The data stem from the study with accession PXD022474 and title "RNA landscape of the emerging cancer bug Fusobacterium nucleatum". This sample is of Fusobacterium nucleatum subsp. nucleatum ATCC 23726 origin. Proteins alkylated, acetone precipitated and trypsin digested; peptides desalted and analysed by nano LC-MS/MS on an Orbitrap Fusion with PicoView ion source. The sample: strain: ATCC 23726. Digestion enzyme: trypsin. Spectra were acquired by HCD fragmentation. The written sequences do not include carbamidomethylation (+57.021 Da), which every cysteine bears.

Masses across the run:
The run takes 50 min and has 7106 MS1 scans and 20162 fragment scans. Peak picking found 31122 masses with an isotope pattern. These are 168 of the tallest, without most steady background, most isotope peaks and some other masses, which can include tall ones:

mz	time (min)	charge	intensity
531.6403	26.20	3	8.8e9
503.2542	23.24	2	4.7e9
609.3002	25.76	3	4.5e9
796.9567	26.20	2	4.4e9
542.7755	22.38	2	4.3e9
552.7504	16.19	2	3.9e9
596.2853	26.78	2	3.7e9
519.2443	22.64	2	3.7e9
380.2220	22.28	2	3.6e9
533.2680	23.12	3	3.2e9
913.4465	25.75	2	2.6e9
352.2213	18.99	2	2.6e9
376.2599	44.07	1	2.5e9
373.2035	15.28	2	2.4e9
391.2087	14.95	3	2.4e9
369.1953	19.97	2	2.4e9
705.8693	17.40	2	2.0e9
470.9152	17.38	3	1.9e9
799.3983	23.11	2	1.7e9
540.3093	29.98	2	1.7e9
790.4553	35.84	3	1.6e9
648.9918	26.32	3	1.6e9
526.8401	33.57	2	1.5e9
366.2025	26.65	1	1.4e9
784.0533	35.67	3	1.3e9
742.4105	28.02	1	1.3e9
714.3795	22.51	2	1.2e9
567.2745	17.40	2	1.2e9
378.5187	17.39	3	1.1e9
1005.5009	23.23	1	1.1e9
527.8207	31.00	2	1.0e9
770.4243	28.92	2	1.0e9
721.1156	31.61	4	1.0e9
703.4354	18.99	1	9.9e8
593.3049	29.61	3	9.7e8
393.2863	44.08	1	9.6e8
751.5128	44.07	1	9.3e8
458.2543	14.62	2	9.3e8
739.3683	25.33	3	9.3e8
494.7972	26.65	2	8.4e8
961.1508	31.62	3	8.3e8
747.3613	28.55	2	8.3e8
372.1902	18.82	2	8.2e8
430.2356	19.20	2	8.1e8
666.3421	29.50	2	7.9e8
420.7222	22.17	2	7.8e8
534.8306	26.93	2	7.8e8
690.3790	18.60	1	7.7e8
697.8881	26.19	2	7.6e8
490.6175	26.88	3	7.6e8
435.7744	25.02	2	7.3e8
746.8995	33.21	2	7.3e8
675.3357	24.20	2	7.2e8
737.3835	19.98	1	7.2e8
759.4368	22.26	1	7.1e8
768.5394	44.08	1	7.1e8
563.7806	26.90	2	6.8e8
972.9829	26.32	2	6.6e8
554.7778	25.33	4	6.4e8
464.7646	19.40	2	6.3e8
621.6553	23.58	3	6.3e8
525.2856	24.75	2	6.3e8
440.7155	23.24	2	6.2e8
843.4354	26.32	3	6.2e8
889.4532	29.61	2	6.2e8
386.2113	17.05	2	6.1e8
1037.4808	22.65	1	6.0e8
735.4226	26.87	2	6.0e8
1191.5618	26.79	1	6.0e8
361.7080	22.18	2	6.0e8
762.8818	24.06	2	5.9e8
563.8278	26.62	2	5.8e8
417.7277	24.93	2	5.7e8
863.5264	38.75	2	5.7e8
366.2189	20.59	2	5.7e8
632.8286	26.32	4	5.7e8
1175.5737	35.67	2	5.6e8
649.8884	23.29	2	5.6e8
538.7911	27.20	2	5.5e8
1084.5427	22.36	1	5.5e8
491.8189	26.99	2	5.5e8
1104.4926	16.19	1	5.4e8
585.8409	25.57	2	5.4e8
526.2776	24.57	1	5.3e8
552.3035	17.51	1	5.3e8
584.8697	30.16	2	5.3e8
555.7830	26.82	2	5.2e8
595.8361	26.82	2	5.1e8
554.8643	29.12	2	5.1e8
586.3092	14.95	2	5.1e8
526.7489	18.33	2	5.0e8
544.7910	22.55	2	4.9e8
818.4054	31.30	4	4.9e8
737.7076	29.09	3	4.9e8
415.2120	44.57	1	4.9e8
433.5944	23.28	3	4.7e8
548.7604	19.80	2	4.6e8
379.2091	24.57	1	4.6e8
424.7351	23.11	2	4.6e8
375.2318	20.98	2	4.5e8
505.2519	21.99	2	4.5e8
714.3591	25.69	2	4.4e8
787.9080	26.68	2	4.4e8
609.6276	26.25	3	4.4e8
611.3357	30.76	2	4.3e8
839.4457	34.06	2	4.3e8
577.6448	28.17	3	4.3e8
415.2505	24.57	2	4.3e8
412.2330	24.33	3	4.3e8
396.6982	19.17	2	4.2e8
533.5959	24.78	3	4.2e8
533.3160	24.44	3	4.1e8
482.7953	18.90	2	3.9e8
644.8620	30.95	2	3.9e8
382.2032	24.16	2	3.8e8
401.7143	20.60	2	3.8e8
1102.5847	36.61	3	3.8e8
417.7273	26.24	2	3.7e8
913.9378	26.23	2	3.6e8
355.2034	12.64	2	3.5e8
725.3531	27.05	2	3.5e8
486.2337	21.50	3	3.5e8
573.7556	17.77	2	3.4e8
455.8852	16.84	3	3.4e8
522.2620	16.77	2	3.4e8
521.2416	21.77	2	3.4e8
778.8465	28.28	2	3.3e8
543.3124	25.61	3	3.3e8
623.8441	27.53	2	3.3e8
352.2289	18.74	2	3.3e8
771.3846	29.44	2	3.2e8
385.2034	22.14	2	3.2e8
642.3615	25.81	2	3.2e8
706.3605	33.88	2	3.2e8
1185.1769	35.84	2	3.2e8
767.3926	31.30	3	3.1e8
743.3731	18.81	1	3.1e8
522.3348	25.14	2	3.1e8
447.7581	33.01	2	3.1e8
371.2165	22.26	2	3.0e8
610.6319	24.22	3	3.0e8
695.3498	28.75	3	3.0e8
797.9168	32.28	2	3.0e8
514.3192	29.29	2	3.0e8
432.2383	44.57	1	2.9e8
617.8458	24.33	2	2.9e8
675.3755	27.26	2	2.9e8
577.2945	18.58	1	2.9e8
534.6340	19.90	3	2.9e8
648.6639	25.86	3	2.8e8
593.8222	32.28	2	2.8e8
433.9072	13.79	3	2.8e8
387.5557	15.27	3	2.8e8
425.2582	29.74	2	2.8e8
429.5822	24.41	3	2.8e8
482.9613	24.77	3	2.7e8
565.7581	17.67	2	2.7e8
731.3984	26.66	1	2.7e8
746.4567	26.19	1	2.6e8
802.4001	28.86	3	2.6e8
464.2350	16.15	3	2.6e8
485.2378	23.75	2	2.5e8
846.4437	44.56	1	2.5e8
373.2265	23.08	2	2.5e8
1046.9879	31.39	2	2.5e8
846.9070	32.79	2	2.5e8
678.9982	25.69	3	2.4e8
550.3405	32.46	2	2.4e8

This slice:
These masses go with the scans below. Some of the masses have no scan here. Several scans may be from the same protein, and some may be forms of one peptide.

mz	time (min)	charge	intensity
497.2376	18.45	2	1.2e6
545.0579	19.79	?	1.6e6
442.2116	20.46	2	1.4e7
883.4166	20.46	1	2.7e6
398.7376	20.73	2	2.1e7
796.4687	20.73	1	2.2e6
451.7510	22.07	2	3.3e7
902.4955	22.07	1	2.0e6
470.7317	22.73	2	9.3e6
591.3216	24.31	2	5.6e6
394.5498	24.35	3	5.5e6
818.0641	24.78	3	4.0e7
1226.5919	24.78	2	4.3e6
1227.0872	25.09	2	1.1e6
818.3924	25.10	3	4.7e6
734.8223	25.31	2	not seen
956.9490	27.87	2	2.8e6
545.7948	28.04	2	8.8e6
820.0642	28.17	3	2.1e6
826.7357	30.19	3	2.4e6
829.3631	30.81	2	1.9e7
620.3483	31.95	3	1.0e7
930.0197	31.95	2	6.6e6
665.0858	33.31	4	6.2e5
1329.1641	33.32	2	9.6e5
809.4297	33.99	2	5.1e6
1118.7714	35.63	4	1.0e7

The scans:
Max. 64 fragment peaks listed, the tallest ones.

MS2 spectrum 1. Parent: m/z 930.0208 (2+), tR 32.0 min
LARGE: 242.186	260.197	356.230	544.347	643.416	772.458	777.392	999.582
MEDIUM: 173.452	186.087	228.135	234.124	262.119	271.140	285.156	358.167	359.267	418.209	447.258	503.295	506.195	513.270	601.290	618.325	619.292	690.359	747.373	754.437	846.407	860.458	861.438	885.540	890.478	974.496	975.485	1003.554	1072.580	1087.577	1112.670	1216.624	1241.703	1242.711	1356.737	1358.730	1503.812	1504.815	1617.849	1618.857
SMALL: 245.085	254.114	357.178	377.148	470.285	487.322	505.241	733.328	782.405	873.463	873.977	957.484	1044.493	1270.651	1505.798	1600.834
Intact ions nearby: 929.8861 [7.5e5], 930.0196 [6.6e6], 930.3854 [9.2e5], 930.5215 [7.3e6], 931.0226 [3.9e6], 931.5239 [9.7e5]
Peptide call: LKNFDELNIEVGQVLK
How sure: secure
Peak labels:
* 186.087 = int GQ
* 228.135 = int LN
* 234.124 = int NF-28
* 242.186 = b2
* 260.197 = y2
* 262.119 = int NF
* 285.156 = int VGQ
* 356.230 = b3
* 357.178 = int ELN
* 359.267 = y3
* 377.148 = int NFD
* 487.322 = y4
* 503.295 = b4
* 505.241 = int KNFD
* 544.347 = y5
* 601.290 = b5-17
* 618.325 = b5
* 643.416 = y6
* 747.373 = b6
* 754.437 = y7-18
* 772.458 = y7
* 860.458 = b7
* 885.540 = y8
* 974.496 = b8
* 999.582 = y9
* 1087.577 = b9
* 1112.670 = y10
* 1216.624 = b10
* 1241.703 = y11
* 1242.711 = y11 M+1
* 1356.737 = y12
* 1503.812 = y13
* 1504.815 = y13 M+1
* 1600.834 = y14-17
* 1617.849 = y14
* 1618.857 = y14 M+1

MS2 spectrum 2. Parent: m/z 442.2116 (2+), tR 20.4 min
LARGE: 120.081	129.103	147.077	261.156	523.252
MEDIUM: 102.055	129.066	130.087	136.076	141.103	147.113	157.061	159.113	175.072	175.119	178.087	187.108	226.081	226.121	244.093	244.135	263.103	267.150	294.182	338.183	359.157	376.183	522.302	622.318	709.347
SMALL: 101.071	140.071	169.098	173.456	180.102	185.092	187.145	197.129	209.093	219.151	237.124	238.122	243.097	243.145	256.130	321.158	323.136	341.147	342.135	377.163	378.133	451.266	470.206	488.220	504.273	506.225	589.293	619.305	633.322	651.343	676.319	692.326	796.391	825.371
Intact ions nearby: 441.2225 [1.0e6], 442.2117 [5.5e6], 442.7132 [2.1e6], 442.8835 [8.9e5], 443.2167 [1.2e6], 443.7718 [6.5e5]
Peptide call: SSSVFDNK
How sure: secure
Peak labels:
* 120.081 = imm(F)
* 129.103 = y1-18
* 130.087 = y1-17
* 147.077 = a2
* 147.113 = y1
* 157.061 = b2-18
* 159.113 = int SV-28
* 169.098 = int SV-18
* 175.072 = b2
* 187.108 = int SV
* 243.145 = y2-18
* 244.093 = b3-18
* 261.156 = y2
* 263.103 = int FD
* 359.157 = y3-17
* 376.183 = y3
* 506.225 = y4-17
* 523.252 = y4
* 622.318 = y5
* 692.326 = y6-17
* 709.347 = y6
* 796.391 = y7

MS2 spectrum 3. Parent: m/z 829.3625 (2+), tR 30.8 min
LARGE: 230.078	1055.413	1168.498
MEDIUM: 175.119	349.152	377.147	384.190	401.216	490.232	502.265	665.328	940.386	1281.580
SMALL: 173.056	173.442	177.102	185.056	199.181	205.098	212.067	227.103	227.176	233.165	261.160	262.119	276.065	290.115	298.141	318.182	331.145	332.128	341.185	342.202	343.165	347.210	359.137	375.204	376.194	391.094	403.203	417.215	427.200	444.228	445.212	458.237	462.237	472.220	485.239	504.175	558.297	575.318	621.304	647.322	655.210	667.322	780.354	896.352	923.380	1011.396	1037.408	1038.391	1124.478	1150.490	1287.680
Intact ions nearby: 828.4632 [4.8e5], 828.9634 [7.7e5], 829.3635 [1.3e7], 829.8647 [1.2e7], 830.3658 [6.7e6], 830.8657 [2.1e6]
Peptide call: DGGFLIDCDYTPER
How sure: secure
Peak labels:
* 173.056 = b2
* 175.119 = y1
* 177.102 = int GF-28
* 199.181 = int LI-28
* 205.098 = int GF
* 212.067 = b3-18
* 227.103 = int PE
* 227.176 = int LI
* 230.078 = b3
* 233.165 = int FL-28
* 261.160 = int FL
* 262.119 = int GGF
* 276.065 = int DC
* 318.182 = int GFL
* 342.202 = int LID
* 349.152 = a4
* 359.137 = b4-18
* 375.204 = int GGFL
* 377.147 = b4
* 384.190 = y3-17
* 391.094 = int DCD
* 401.216 = y3
* 462.237 = a5
* 472.220 = b5-18
* 485.239 = y4-17
* 490.232 = b5
* 502.265 = y4
* 504.175 = int IDCD
* 647.322 = y5-18
* 665.328 = y5
* 780.354 = y6
* 940.386 = y7
* 1037.408 = y8-18
* 1038.391 = y8-17
* 1055.413 = y8
* 1150.490 = y9-18
* 1168.498 = y9
* 1281.580 = y10

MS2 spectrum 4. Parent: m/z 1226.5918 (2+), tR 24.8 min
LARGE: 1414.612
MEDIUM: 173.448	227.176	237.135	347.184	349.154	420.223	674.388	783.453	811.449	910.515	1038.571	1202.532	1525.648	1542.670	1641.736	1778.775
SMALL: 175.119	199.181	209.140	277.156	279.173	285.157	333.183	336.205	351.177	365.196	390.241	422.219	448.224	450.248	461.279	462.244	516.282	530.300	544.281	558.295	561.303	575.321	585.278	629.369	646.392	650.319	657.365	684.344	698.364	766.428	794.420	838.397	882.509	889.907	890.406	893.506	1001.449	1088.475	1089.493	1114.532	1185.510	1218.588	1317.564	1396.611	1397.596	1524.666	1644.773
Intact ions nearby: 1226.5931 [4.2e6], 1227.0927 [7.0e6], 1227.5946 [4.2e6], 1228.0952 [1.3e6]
Peptide call: ILYANVHVQPDNSYSTTESGTR
How sure: secure
Peak labels:
* 175.119 = y1
* 199.181 = a2
* 209.140 = int VH-28
* 227.176 = b2
* 237.135 = int VH
* 277.156 = int LY
* 285.157 = int ANV
* 333.183 = y3
* 336.205 = int VHV
* 349.154 = int YAN
* 351.177 = int NVH
* 365.196 = int HVQ
* 390.241 = b3
* 420.223 = y4
* 422.219 = int ANVH
* 448.224 = int YANV
* 450.248 = int NVHV
* 461.279 = b4
* 462.244 = int HVQP
* 558.295 = b5-17
* 575.321 = b5
* 646.392 = a6
* 650.319 = y6
* 657.365 = b6-17
* 674.388 = b6
* 783.453 = a7
* 794.420 = b7-17
* 811.449 = b7
* 838.397 = y8
* 889.907 = y16(2+)
* 890.406 = y16(2+) M+1
* 910.515 = b8
* 1001.449 = y9
* 1038.571 = b9
* 1088.475 = y10
* 1185.510 = y11-17
* 1202.532 = y11
* 1317.564 = y12
* 1396.611 = y13-18
* 1397.596 = y13-17
* 1414.612 = y13
* 1524.666 = y14-18
* 1525.648 = y14-17
* 1542.670 = y14
* 1641.736 = y15
* 1778.775 = y16

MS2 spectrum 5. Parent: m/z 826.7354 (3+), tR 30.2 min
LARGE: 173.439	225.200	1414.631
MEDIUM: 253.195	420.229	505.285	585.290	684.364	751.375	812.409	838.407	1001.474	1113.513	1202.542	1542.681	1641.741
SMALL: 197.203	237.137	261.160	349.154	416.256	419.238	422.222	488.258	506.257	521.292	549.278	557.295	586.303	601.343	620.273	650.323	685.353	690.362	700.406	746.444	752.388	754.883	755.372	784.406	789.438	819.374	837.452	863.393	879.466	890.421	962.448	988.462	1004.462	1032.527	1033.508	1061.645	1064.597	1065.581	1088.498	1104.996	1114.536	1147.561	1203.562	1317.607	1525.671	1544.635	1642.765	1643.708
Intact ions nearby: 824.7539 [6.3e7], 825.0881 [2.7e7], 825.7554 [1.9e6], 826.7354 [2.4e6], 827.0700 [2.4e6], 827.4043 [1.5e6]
Peptide call: [+26.0157]-ILYANVHVQPDNSYSTTESGTR
How sure: uncertain
Peak labels:
* 225.200 = a2
* 237.137 = int VH
* 253.195 = b2
* 349.154 = int YAN
* 416.256 = b3
* 419.238 = b7(2+)
* 420.229 = y4
* 422.222 = int ANVH
* 549.278 = y5
* 601.343 = b5
* 650.323 = y6
* 700.406 = b6
* 751.375 = y7
* 812.409 = b14-17(2+)
* 837.452 = b7
* 838.407 = y8
* 1001.474 = y9
* 1064.597 = b9
* 1088.498 = y10
* 1104.996 = y20-17(2+)
* 1113.513 = y20(2+)
* 1202.542 = y11
* 1414.631 = y13
* 1525.671 = y14-17
* 1542.681 = y14
* 1641.741 = y15

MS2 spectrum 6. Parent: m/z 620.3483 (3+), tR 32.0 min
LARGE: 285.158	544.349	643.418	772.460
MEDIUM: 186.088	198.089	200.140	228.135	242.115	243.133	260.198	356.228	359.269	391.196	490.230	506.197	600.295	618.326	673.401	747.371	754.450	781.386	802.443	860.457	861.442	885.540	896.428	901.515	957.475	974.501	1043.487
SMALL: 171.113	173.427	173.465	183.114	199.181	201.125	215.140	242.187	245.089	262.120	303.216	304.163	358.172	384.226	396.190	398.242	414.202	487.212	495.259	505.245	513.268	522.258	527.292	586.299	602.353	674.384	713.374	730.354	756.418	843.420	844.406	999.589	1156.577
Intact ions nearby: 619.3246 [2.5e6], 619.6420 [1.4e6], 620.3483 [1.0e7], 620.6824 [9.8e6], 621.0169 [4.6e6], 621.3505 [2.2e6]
The same neutral mass as scan 1, in a different charge state and at about the same time. Recurring here: scan 1's b8, y2, y3, y5, y6, y7, y8 and y9.
Peptide call: LKNFDELNIEVGQVLK
How sure: secure
Peak labels:
* 186.088 = int GQ
* 200.140 = int LN-28
* 228.135 = int LN
* 242.187 = b2
* 260.198 = y2
* 262.120 = int NF
* 285.158 = int VGQ
* 356.228 = b3
* 359.269 = y3
* 384.226 = int VGQV
* 398.242 = int GQVL
* 414.202 = int EVGQ
* 505.245 = int KNFD
* 544.349 = y5
* 618.326 = b5
* 643.418 = y6
* 747.371 = b6
* 754.450 = y7-18
* 772.460 = y7
* 860.457 = b7
* 885.540 = y8
* 957.475 = b8-17
* 974.501 = b8
* 999.589 = y9
Another precursor seems to contribute: TPM[+15.9949]LELIFDYKGEER, charge 3, m/z 619.64; its peaks: y2 304.163, y4 490.230, y6 781.386, y8 1043.487, y9 1156.577

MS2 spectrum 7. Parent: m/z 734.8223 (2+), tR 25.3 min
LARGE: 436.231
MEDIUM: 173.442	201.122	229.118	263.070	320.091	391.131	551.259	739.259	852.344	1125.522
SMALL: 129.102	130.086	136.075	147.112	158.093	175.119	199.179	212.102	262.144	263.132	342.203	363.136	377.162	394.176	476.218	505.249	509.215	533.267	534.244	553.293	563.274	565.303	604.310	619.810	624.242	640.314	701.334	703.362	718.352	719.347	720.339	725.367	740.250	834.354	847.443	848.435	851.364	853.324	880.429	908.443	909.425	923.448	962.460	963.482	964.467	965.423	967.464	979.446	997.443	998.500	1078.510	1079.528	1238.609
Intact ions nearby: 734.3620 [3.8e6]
Peptide call: M[+15.9949]DGAIILN[+0.9840]DDCSK
How sure: secure
Peak labels:
* 129.102 = y1-18
* 130.086 = y1-17
* 147.112 = y1
* 263.070 = b2
* 320.091 = b3
* 363.136 = a4
* 391.131 = b4
* 394.176 = y3
* 624.242 = y5
* 739.259 = y6
* 852.344 = y7
* 965.423 = y8
* 1078.510 = y9

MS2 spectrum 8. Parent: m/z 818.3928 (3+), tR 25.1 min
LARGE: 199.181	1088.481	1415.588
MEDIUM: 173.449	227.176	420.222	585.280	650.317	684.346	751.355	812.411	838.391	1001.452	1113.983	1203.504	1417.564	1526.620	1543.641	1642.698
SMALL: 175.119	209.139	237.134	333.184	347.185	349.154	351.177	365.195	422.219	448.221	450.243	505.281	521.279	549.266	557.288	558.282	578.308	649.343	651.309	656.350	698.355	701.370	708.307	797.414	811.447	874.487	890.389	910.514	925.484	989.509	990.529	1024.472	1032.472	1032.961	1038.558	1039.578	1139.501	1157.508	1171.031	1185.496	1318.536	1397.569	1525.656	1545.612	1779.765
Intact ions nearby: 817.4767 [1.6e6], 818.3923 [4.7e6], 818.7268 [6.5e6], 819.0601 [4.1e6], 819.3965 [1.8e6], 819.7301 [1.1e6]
Compared with scan 4, this peptide measures about 0.99 Da heavier. Recurring here: that scan's b9, y1, y3, y4, y6, y8, y9 and y10. Moved by the same mass: scan 4's y11 to 1203.504, y12 to 1318.536, y13 to 1415.588, y14 to 1543.641, y15 to 1642.698.
Peptide call: ILYANVHVQPDN[+0.9840]SYSTTESGTR
How sure: secure
Peak labels:
* 175.119 = y1
* 199.181 = a2
* 209.139 = int VH-28
* 227.176 = b2
* 237.134 = int VH
* 333.184 = y3
* 351.177 = int NVH
* 365.195 = int HVQ
* 420.222 = y4
* 448.221 = int YANV
* 450.243 = int NVHV
* 549.266 = y5
* 558.282 = b5-17
* 650.317 = y6
* 708.307 = y13(2+)
* 751.355 = y7
* 811.447 = b7
* 838.391 = y8
* 890.389 = y16(2+)
* 910.514 = b8
* 1001.452 = y9
* 1032.472 = y19(2+)
* 1038.558 = b9
* 1088.481 = y10
* 1113.983 = y20(2+)
* 1185.496 = y11-18
* 1203.504 = y11
* 1318.536 = y12
* 1397.569 = y13-18
* 1415.588 = y13
* 1525.656 = y14-18
* 1526.620 = y14-17
* 1543.641 = y14
* 1642.698 = y15
* 1779.765 = y16

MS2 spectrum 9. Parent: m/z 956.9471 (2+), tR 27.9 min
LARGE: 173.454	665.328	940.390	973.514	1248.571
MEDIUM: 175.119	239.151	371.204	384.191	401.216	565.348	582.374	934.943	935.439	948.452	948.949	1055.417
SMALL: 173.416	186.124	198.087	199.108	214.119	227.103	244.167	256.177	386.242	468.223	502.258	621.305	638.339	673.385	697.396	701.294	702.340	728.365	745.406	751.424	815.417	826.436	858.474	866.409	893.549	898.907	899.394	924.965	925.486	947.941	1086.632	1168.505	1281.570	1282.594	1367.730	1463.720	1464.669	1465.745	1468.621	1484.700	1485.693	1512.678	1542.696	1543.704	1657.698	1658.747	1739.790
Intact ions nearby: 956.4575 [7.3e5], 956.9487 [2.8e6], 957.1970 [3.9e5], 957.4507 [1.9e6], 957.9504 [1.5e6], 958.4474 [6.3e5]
Against scan 3, the neutral mass is about 255.17 Da heavier. Recurring here: that scan's y1, y3, y4, y5, y7, y8, y9 and y10. Moved by the same mass: that scan's b5 to 745.406 (b7 here).
Peptide call: VRDGGFLIDCDYTPER
How sure: secure
Peak labels:
* 175.119 = y1
* 199.108 = int TP
* 227.103 = int PE
* 239.151 = b2-17
* 256.177 = b2
* 371.204 = b3
* 384.191 = y3-17
* 401.216 = y3
* 468.223 = b5-17
* 502.258 = y4
* 665.328 = y5
* 728.365 = b7-17
* 745.406 = b7
* 858.474 = b8
* 898.907 = y15-17(2+)
* 940.390 = y7
* 947.941 = parent-18(2+)
* 948.452 = parent-17(2+)
* 948.949 = parent-17(2+) M+1
* 973.514 = b9
* 1055.417 = y8
* 1168.505 = y9
* 1248.571 = b11
* 1281.570 = y10
* 1468.621 = y12-17
* 1485.693 = y12
* 1512.678 = b13
* 1542.696 = y13
* 1543.704 = y13 M+1
* 1657.698 = y14

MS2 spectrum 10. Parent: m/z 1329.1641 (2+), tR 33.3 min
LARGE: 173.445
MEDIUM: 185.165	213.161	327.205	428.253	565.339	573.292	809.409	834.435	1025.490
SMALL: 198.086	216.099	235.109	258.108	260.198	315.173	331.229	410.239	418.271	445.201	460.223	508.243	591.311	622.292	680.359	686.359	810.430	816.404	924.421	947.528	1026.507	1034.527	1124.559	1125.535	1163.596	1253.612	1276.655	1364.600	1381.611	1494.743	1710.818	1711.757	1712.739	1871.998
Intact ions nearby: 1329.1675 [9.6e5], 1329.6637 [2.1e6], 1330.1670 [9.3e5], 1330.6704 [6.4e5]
Peptide call: IVNTYKDISEIQEVTDEDFSAIK
How sure: secure
Peak labels:
* 185.165 = a2
* 213.161 = b2
* 216.099 = int NT
* 235.109 = int FS
* 258.108 = int QE
* 260.198 = y2
* 327.205 = b3
* 331.229 = y3
* 410.239 = b4-18
* 418.271 = y4
* 428.253 = b4
* 508.243 = int TYKD
* 565.339 = y5
* 573.292 = b5-18
* 591.311 = b5
* 680.359 = y6
* 809.409 = y7
* 834.435 = b7
* 924.421 = y8
* 947.528 = b8
* 1025.490 = y9
* 1124.559 = y10
* 1163.596 = b10
* 1253.612 = y11
* 1276.655 = b11
* 1364.600 = y12-17
* 1494.743 = y13
* 1710.818 = y15

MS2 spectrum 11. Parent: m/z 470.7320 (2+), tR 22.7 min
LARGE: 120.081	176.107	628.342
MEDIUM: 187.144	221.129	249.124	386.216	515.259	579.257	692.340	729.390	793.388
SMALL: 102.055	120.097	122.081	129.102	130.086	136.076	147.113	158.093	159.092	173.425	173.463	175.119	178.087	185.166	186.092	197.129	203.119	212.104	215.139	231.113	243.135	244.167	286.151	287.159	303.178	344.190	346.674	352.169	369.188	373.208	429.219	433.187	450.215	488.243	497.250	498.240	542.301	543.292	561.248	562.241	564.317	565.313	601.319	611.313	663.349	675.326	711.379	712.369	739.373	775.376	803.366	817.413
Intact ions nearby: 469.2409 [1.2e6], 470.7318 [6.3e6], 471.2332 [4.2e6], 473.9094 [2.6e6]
Peptide call: FTIEM[+15.9949]QR
How sure: secure
Peak labels:
* 102.055 = imm(E)
* 120.081 = imm(F)
* 158.093 = y1-17
* 175.119 = y1
* 187.144 = int TI-28
* 197.129 = int TI-18
* 215.139 = int TI
* 221.129 = a2
* 231.113 = b2-18
* 243.135 = int IE
* 249.124 = b2
* 286.151 = y2-17
* 303.178 = y2
* 346.674 = y5(2+)
* 386.216 = y3-64
* 433.187 = y3-17
* 450.215 = y3
* 515.259 = y4-64
* 561.248 = y4-18
* 579.257 = y4
* 628.342 = y5-64
* 692.340 = y5
* 729.390 = y6-64
* 775.376 = y6-18
* 793.388 = y6

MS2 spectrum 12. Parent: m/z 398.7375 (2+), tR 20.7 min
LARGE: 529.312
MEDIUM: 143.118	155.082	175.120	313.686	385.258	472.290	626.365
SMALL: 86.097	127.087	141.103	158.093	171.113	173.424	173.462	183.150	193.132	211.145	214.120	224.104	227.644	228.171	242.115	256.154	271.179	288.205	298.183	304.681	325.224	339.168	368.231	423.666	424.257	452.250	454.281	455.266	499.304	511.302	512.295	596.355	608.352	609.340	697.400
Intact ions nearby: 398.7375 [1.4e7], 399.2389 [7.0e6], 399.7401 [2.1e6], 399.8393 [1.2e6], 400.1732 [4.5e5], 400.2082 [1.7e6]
Peptide call: VAPGSPLR
How sure: secure
Peak labels:
* 86.097 = imm(L/I)
* 127.087 = int PG-28
* 143.118 = a2
* 155.082 = int PG
* 158.093 = y1-17
* 171.113 = b2
* 175.120 = y1
* 183.150 = int PL-28
* 211.145 = int PL
* 224.104 = int PGS-18
* 227.644 = y4-18(2+)
* 242.115 = int PGS
* 256.154 = y5-18(2+)
* 271.179 = y2-17
* 288.205 = y2
* 304.681 = y6-18(2+)
* 313.686 = y6(2+)
* 339.168 = int PGSP
* 368.231 = y3-17
* 385.258 = y3
* 452.250 = int PGSPL
* 454.281 = y4-18
* 455.266 = y4-17
* 472.290 = y4
* 511.302 = y5-18
* 529.312 = y5
* 608.352 = y6-18
* 609.340 = y6-17
* 626.365 = y6
* 697.400 = y7

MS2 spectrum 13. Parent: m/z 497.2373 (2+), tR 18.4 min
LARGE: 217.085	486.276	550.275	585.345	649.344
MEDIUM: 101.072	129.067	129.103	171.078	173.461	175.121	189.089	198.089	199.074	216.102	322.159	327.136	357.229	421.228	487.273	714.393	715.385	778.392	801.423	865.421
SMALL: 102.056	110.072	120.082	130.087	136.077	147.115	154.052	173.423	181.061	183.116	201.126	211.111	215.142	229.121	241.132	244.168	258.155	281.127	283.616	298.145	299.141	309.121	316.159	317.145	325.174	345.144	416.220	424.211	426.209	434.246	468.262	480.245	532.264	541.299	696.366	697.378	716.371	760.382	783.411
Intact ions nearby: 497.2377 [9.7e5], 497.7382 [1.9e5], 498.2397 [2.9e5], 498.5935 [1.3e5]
Peptide call: GASEVEVM[+15.9949]R
How sure: secure
Peak labels:
* 101.072 = a2
* 102.056 = imm(E)
* 129.067 = b2
* 175.121 = y1
* 198.089 = b3-18
* 216.102 = b3
* 322.159 = y2
* 325.174 = y5(2+)
* 327.136 = b4-18
* 345.144 = b4
* 357.229 = y3-64
* 421.228 = y3
* 424.211 = y7-18(2+)
* 426.209 = b5-18
* 486.276 = y4-64
* 532.264 = y4-18
* 550.275 = y4
* 585.345 = y5-64
* 649.344 = y5
* 714.393 = y6-64
* 760.382 = y6-18
* 778.392 = y6
* 801.423 = y7-64
* 865.421 = y7

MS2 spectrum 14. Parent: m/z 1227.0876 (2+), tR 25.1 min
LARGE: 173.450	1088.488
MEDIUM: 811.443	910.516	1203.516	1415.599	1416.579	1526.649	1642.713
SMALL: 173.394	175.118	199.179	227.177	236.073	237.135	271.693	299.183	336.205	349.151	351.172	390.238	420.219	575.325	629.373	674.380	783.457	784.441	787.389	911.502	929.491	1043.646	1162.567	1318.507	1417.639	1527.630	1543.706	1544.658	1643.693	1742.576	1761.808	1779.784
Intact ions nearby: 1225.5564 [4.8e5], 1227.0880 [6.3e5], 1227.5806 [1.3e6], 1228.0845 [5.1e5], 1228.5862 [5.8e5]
The same neutral mass as scan 8, at another charge and at about the same time. Shared peaks include scan 8's b8, y1, y4, y10, y11, y13, y15 and y16.
Peptide call: ILYANVHVQPDN[+0.9840]SYSTTESGTR
How sure: secure
Peak labels:
* 175.118 = y1
* 199.179 = a2
* 227.177 = b2
* 237.135 = int VH
* 336.205 = int VHV
* 349.151 = int YAN
* 390.238 = b3
* 420.219 = y4
* 575.325 = b5
* 674.380 = b6
* 783.457 = a7
* 811.443 = b7
* 910.516 = b8
* 1088.488 = y10
* 1203.516 = y11
* 1415.599 = y13
* 1526.649 = y14-17
* 1642.713 = y15
* 1779.784 = y16

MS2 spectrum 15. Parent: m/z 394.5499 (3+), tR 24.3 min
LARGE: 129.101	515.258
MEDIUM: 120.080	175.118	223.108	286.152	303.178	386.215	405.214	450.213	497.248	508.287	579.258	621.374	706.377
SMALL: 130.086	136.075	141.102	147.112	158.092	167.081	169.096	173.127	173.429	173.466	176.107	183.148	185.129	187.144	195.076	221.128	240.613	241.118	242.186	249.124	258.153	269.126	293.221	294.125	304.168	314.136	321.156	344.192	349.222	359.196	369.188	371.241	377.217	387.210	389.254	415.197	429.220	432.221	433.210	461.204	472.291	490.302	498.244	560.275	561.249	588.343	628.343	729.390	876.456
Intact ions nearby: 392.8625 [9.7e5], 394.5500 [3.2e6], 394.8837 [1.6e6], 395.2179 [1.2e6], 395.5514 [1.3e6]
Against scan 11, the neutral mass is about 241.18 Da heavier. The peaks in common include scan 11's y1, y2, y3 and y4. Shifted by that mass: scan 11's b2 to 490.302 (b4 here).
Peptide call: LKFTIEM[+15.9949]QR
How sure: secure
Peak labels:
* 120.080 = imm(F)
* 158.092 = y1-17
* 175.118 = y1
* 242.186 = b2
* 286.152 = y2-17
* 303.178 = y2
* 371.241 = b3-18
* 377.217 = int KFT
* 386.215 = y3-64
* 389.254 = b3
* 450.213 = y3
* 472.291 = b4-18
* 490.302 = b4
* 515.258 = y4-64
* 561.249 = y4-18
* 579.258 = y4
* 628.343 = y5-64
* 729.390 = y6-64
* 876.456 = y7-64

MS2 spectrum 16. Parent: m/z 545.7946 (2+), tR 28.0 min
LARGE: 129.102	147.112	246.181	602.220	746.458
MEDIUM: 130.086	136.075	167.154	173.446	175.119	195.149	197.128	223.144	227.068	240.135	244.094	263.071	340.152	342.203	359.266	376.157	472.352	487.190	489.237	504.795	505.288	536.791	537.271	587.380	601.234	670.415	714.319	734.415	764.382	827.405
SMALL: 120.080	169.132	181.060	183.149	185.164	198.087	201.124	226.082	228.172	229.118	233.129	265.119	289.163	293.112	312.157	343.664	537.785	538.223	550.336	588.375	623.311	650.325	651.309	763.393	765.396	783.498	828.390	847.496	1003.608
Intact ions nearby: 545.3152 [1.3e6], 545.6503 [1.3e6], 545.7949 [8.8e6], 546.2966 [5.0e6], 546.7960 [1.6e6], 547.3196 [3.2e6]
Peptide call: QDLM[+15.9949]DIIVK
How sure: secure
Peak labels:
* 129.102 = y1-18
* 130.086 = y1-17
* 147.112 = y1
* 201.124 = int DL-28
* 226.082 = b2-18
* 227.068 = b2-17
* 228.172 = y2-18
* 229.118 = int DL
* 244.094 = b2
* 246.181 = y2
* 263.071 = int M[+15.9949]D
* 340.152 = b3-17
* 342.203 = int DII
* 359.266 = y3
* 376.157 = int DLM[+15.9949]
* 472.352 = y4
* 487.190 = b4-17
* 489.237 = int LM[+15.9949]DI
* 536.791 = parent-18(2+)
* 587.380 = y5
* 601.234 = b5-18
* 602.220 = b5-17
* 670.415 = y6-64
* 714.319 = b6-18
* 734.415 = y6
* 783.498 = y7-64
* 827.405 = b7-18
* 828.390 = b7-17
* 847.496 = y7

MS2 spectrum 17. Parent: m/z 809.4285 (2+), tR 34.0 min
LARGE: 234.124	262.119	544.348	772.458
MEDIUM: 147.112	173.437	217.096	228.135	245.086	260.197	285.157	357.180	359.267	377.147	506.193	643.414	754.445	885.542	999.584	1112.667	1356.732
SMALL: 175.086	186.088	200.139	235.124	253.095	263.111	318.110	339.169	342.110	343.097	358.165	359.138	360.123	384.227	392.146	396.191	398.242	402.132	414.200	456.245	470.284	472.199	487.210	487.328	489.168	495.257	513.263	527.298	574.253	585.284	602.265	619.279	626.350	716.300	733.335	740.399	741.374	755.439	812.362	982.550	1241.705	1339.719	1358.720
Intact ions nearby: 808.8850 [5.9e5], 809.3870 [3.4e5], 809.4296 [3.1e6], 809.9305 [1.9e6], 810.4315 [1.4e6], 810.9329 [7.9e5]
Compared with scan 6, this peptide measures about 241.18 Da lighter. Recurring here: scan 6's y2, y3, y5, y6, y7, y8 and y9. Shifted by that mass: that scan's b5 to 377.147 (b3 here), b6 to 506.193 (b4 here), b7 to 619.279 (b5 here).
Peptide call: NFDELNIEVGQVLK
How sure: secure
Peak labels:
* 147.112 = y1
* 186.088 = int GQ
* 200.139 = int LN-28
* 228.135 = int LN
* 234.124 = a2
* 260.197 = y2
* 262.119 = b2
* 285.157 = int VGQ
* 339.169 = int ELN-18
* 357.180 = int ELN
* 358.165 = int DEL
* 359.138 = b3-18
* 359.267 = y3
* 360.123 = b3-17
* 377.147 = b3
* 384.227 = int VGQV
* 392.146 = int FDE
* 398.242 = int GQVL
* 414.200 = int EVGQ
* 456.245 = int NIEV
* 487.328 = y4
* 489.168 = b4-17
* 506.193 = b4
* 544.348 = y5
* 619.279 = b5
* 643.414 = y6
* 716.300 = b6-17
* 754.445 = y7-18
* 755.439 = y7-17
* 772.458 = y7
* 885.542 = y8
* 982.550 = y9-17
* 999.584 = y9
* 1112.667 = y10
* 1241.705 = y11
* 1339.719 = y12-17
* 1356.732 = y12

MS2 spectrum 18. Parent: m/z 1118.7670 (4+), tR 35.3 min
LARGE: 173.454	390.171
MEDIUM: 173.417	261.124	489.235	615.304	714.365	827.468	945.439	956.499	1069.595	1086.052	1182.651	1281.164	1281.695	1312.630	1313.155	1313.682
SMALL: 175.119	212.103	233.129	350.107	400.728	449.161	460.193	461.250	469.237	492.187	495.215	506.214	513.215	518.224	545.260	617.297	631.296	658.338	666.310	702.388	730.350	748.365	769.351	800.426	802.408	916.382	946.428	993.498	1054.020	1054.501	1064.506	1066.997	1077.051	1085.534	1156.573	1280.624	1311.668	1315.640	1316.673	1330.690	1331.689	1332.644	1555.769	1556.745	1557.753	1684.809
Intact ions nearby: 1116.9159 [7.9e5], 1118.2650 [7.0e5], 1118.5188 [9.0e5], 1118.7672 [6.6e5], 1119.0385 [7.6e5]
Peptide call: unknown

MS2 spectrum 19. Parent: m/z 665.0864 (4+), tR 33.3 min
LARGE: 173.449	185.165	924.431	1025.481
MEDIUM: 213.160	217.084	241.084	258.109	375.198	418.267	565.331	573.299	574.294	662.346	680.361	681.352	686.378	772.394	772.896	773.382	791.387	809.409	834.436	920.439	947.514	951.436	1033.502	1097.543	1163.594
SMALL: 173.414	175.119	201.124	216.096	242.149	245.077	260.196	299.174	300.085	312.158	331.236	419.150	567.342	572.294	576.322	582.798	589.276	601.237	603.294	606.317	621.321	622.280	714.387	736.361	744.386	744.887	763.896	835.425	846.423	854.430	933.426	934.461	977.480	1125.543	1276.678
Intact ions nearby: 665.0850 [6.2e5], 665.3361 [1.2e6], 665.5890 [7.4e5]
The same neutral mass as scan 10, in a different charge state and at about the same time. Shared peaks include that scan's y2, y3, y4, y5, y6, y7, y8 and y9.
Peptide call: IVNTYKDISEIQEVTDEDFSAIK
How sure: secure
Peak labels:
* 185.165 = a2
* 201.124 = y4-17(2+)
* 213.160 = b2
* 216.096 = int NT
* 217.084 = int SE
* 242.149 = int IQ
* 245.077 = int DE
* 258.109 = int QE
* 260.196 = y2
* 331.236 = y3
* 418.267 = y4
* 565.331 = y5
* 573.299 = b5-18
* 662.346 = y6-18
* 680.361 = y6
* 791.387 = y7-18
* 809.409 = y7
* 834.436 = b7
* 924.431 = y8
* 947.514 = b8
* 1025.481 = y9
* 1163.594 = b10
* 1276.678 = b11

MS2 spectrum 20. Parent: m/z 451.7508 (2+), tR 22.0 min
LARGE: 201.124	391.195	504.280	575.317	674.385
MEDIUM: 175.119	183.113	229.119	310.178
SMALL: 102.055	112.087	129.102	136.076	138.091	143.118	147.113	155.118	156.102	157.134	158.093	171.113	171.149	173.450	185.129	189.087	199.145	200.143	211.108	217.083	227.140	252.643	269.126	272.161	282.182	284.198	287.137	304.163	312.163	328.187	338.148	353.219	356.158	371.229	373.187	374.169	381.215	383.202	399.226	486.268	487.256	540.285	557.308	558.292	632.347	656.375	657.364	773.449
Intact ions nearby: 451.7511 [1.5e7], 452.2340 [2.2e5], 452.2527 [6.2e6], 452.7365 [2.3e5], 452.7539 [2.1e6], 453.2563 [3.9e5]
Peptide call: EVVAISER
How sure: secure
Peak labels:
* 102.055 = a1
* 112.087 = imm(R-17)
* 143.118 = int VA-28
* 157.134 = int AI-28
* 158.093 = y1-17
* 171.113 = int VA
* 171.149 = int VV-28
* 175.119 = y1
* 185.129 = int AI
* 189.087 = int SE-28
* 199.145 = int VV
* 201.124 = a2
* 211.108 = b2-18
* 217.083 = int SE
* 229.119 = b2
* 252.643 = y4(2+)
* 272.161 = int AIS
* 284.198 = int VAI
* 287.137 = y2-17
* 304.163 = y2
* 310.178 = b3-18
* 328.187 = b3
* 371.229 = a4
* 373.187 = y3-18
* 374.169 = y3-17
* 381.215 = b4-18
* 391.195 = y3
* 399.226 = b4
* 486.268 = y4-18
* 487.256 = y4-17
* 504.280 = y4
* 557.308 = y5-18
* 558.292 = y5-17
* 575.317 = y5
* 656.375 = y6-18
* 657.364 = y6-17
* 674.385 = y6
* 773.449 = y7

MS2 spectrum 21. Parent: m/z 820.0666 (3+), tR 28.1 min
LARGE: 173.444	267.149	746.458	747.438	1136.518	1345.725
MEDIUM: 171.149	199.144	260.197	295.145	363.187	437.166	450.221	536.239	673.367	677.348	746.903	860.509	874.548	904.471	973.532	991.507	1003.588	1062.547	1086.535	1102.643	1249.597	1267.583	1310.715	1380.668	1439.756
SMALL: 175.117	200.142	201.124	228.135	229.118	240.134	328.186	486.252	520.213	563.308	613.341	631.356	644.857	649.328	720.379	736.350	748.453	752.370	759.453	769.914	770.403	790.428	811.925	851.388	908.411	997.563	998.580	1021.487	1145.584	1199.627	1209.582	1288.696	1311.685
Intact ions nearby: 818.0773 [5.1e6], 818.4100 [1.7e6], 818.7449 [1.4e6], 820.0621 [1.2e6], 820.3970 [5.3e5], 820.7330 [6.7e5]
Peptide call: none found
Several fragments fit a peptide of similar m/z: FFGGEEITKEEIIK, charge 2, m/z 820.44; its peaks: y2 260.197, b2 295.145, y7 860.509, b11 1267.583, y11 1288.696, y12 1345.725, b12 1380.668

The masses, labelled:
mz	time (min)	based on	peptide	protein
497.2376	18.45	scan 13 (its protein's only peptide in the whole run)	GASEVEVM[+15.9949]R	rpmB (rests on one peptide)
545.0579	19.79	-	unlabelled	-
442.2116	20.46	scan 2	SSSVFDNK	disA
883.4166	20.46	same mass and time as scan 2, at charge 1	SSSVFDNK	disA
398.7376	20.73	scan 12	VAPGSPLR	disA
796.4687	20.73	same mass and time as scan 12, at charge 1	VAPGSPLR	disA
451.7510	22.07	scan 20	EVVAISER	disA
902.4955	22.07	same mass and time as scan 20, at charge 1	EVVAISER	disA
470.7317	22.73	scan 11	FTIEM[+15.9949]QR	disA
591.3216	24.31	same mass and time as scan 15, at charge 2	LKFTIEM[+15.9949]QR	disA
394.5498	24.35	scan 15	LKFTIEM[+15.9949]QR	disA
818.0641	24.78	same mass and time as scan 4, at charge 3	ILYANVHVQPDNSYSTTESGTR	disA
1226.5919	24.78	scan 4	ILYANVHVQPDNSYSTTESGTR	disA
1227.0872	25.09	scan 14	ILYANVHVQPDN[+0.9840]SYSTTESGTR	disA
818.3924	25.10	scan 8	ILYANVHVQPDN[+0.9840]SYSTTESGTR	disA
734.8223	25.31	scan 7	M[+15.9949]DGAIILN[+0.9840]DDCSK	disA
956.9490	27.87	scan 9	VRDGGFLIDCDYTPER	disA
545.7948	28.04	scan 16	QDLM[+15.9949]DIIVK	disA
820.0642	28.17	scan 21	unlabelled	-
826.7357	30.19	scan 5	[+26.0157]-ILYANVHVQPDNSYSTTESGTR (only a guess)	disA, if the peptide is right
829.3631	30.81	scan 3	DGGFLIDCDYTPER	disA
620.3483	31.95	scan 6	LKNFDELNIEVGQVLK	disA
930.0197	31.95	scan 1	LKNFDELNIEVGQVLK	disA
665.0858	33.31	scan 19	IVNTYKDISEIQEVTDEDFSAIK	disA
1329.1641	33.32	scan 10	IVNTYKDISEIQEVTDEDFSAIK	disA
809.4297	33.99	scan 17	NFDELNIEVGQVLK	disA
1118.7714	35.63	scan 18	unlabelled	-

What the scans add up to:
- Scans 1, 2, 3, 4, 6, 7, 8, 9, 10, 11, 12, 14, 15, 16, 17, 19 and 20: 13 peptides of DNA integrity scanning protein DisA (disA, Q8RGW9). These scans cover residues 4-20, 46-61, 68-102, 116-123, 138-153, 273-280, 303-325 and 341-349 of its 349 residues. Scan 5 may belong here too.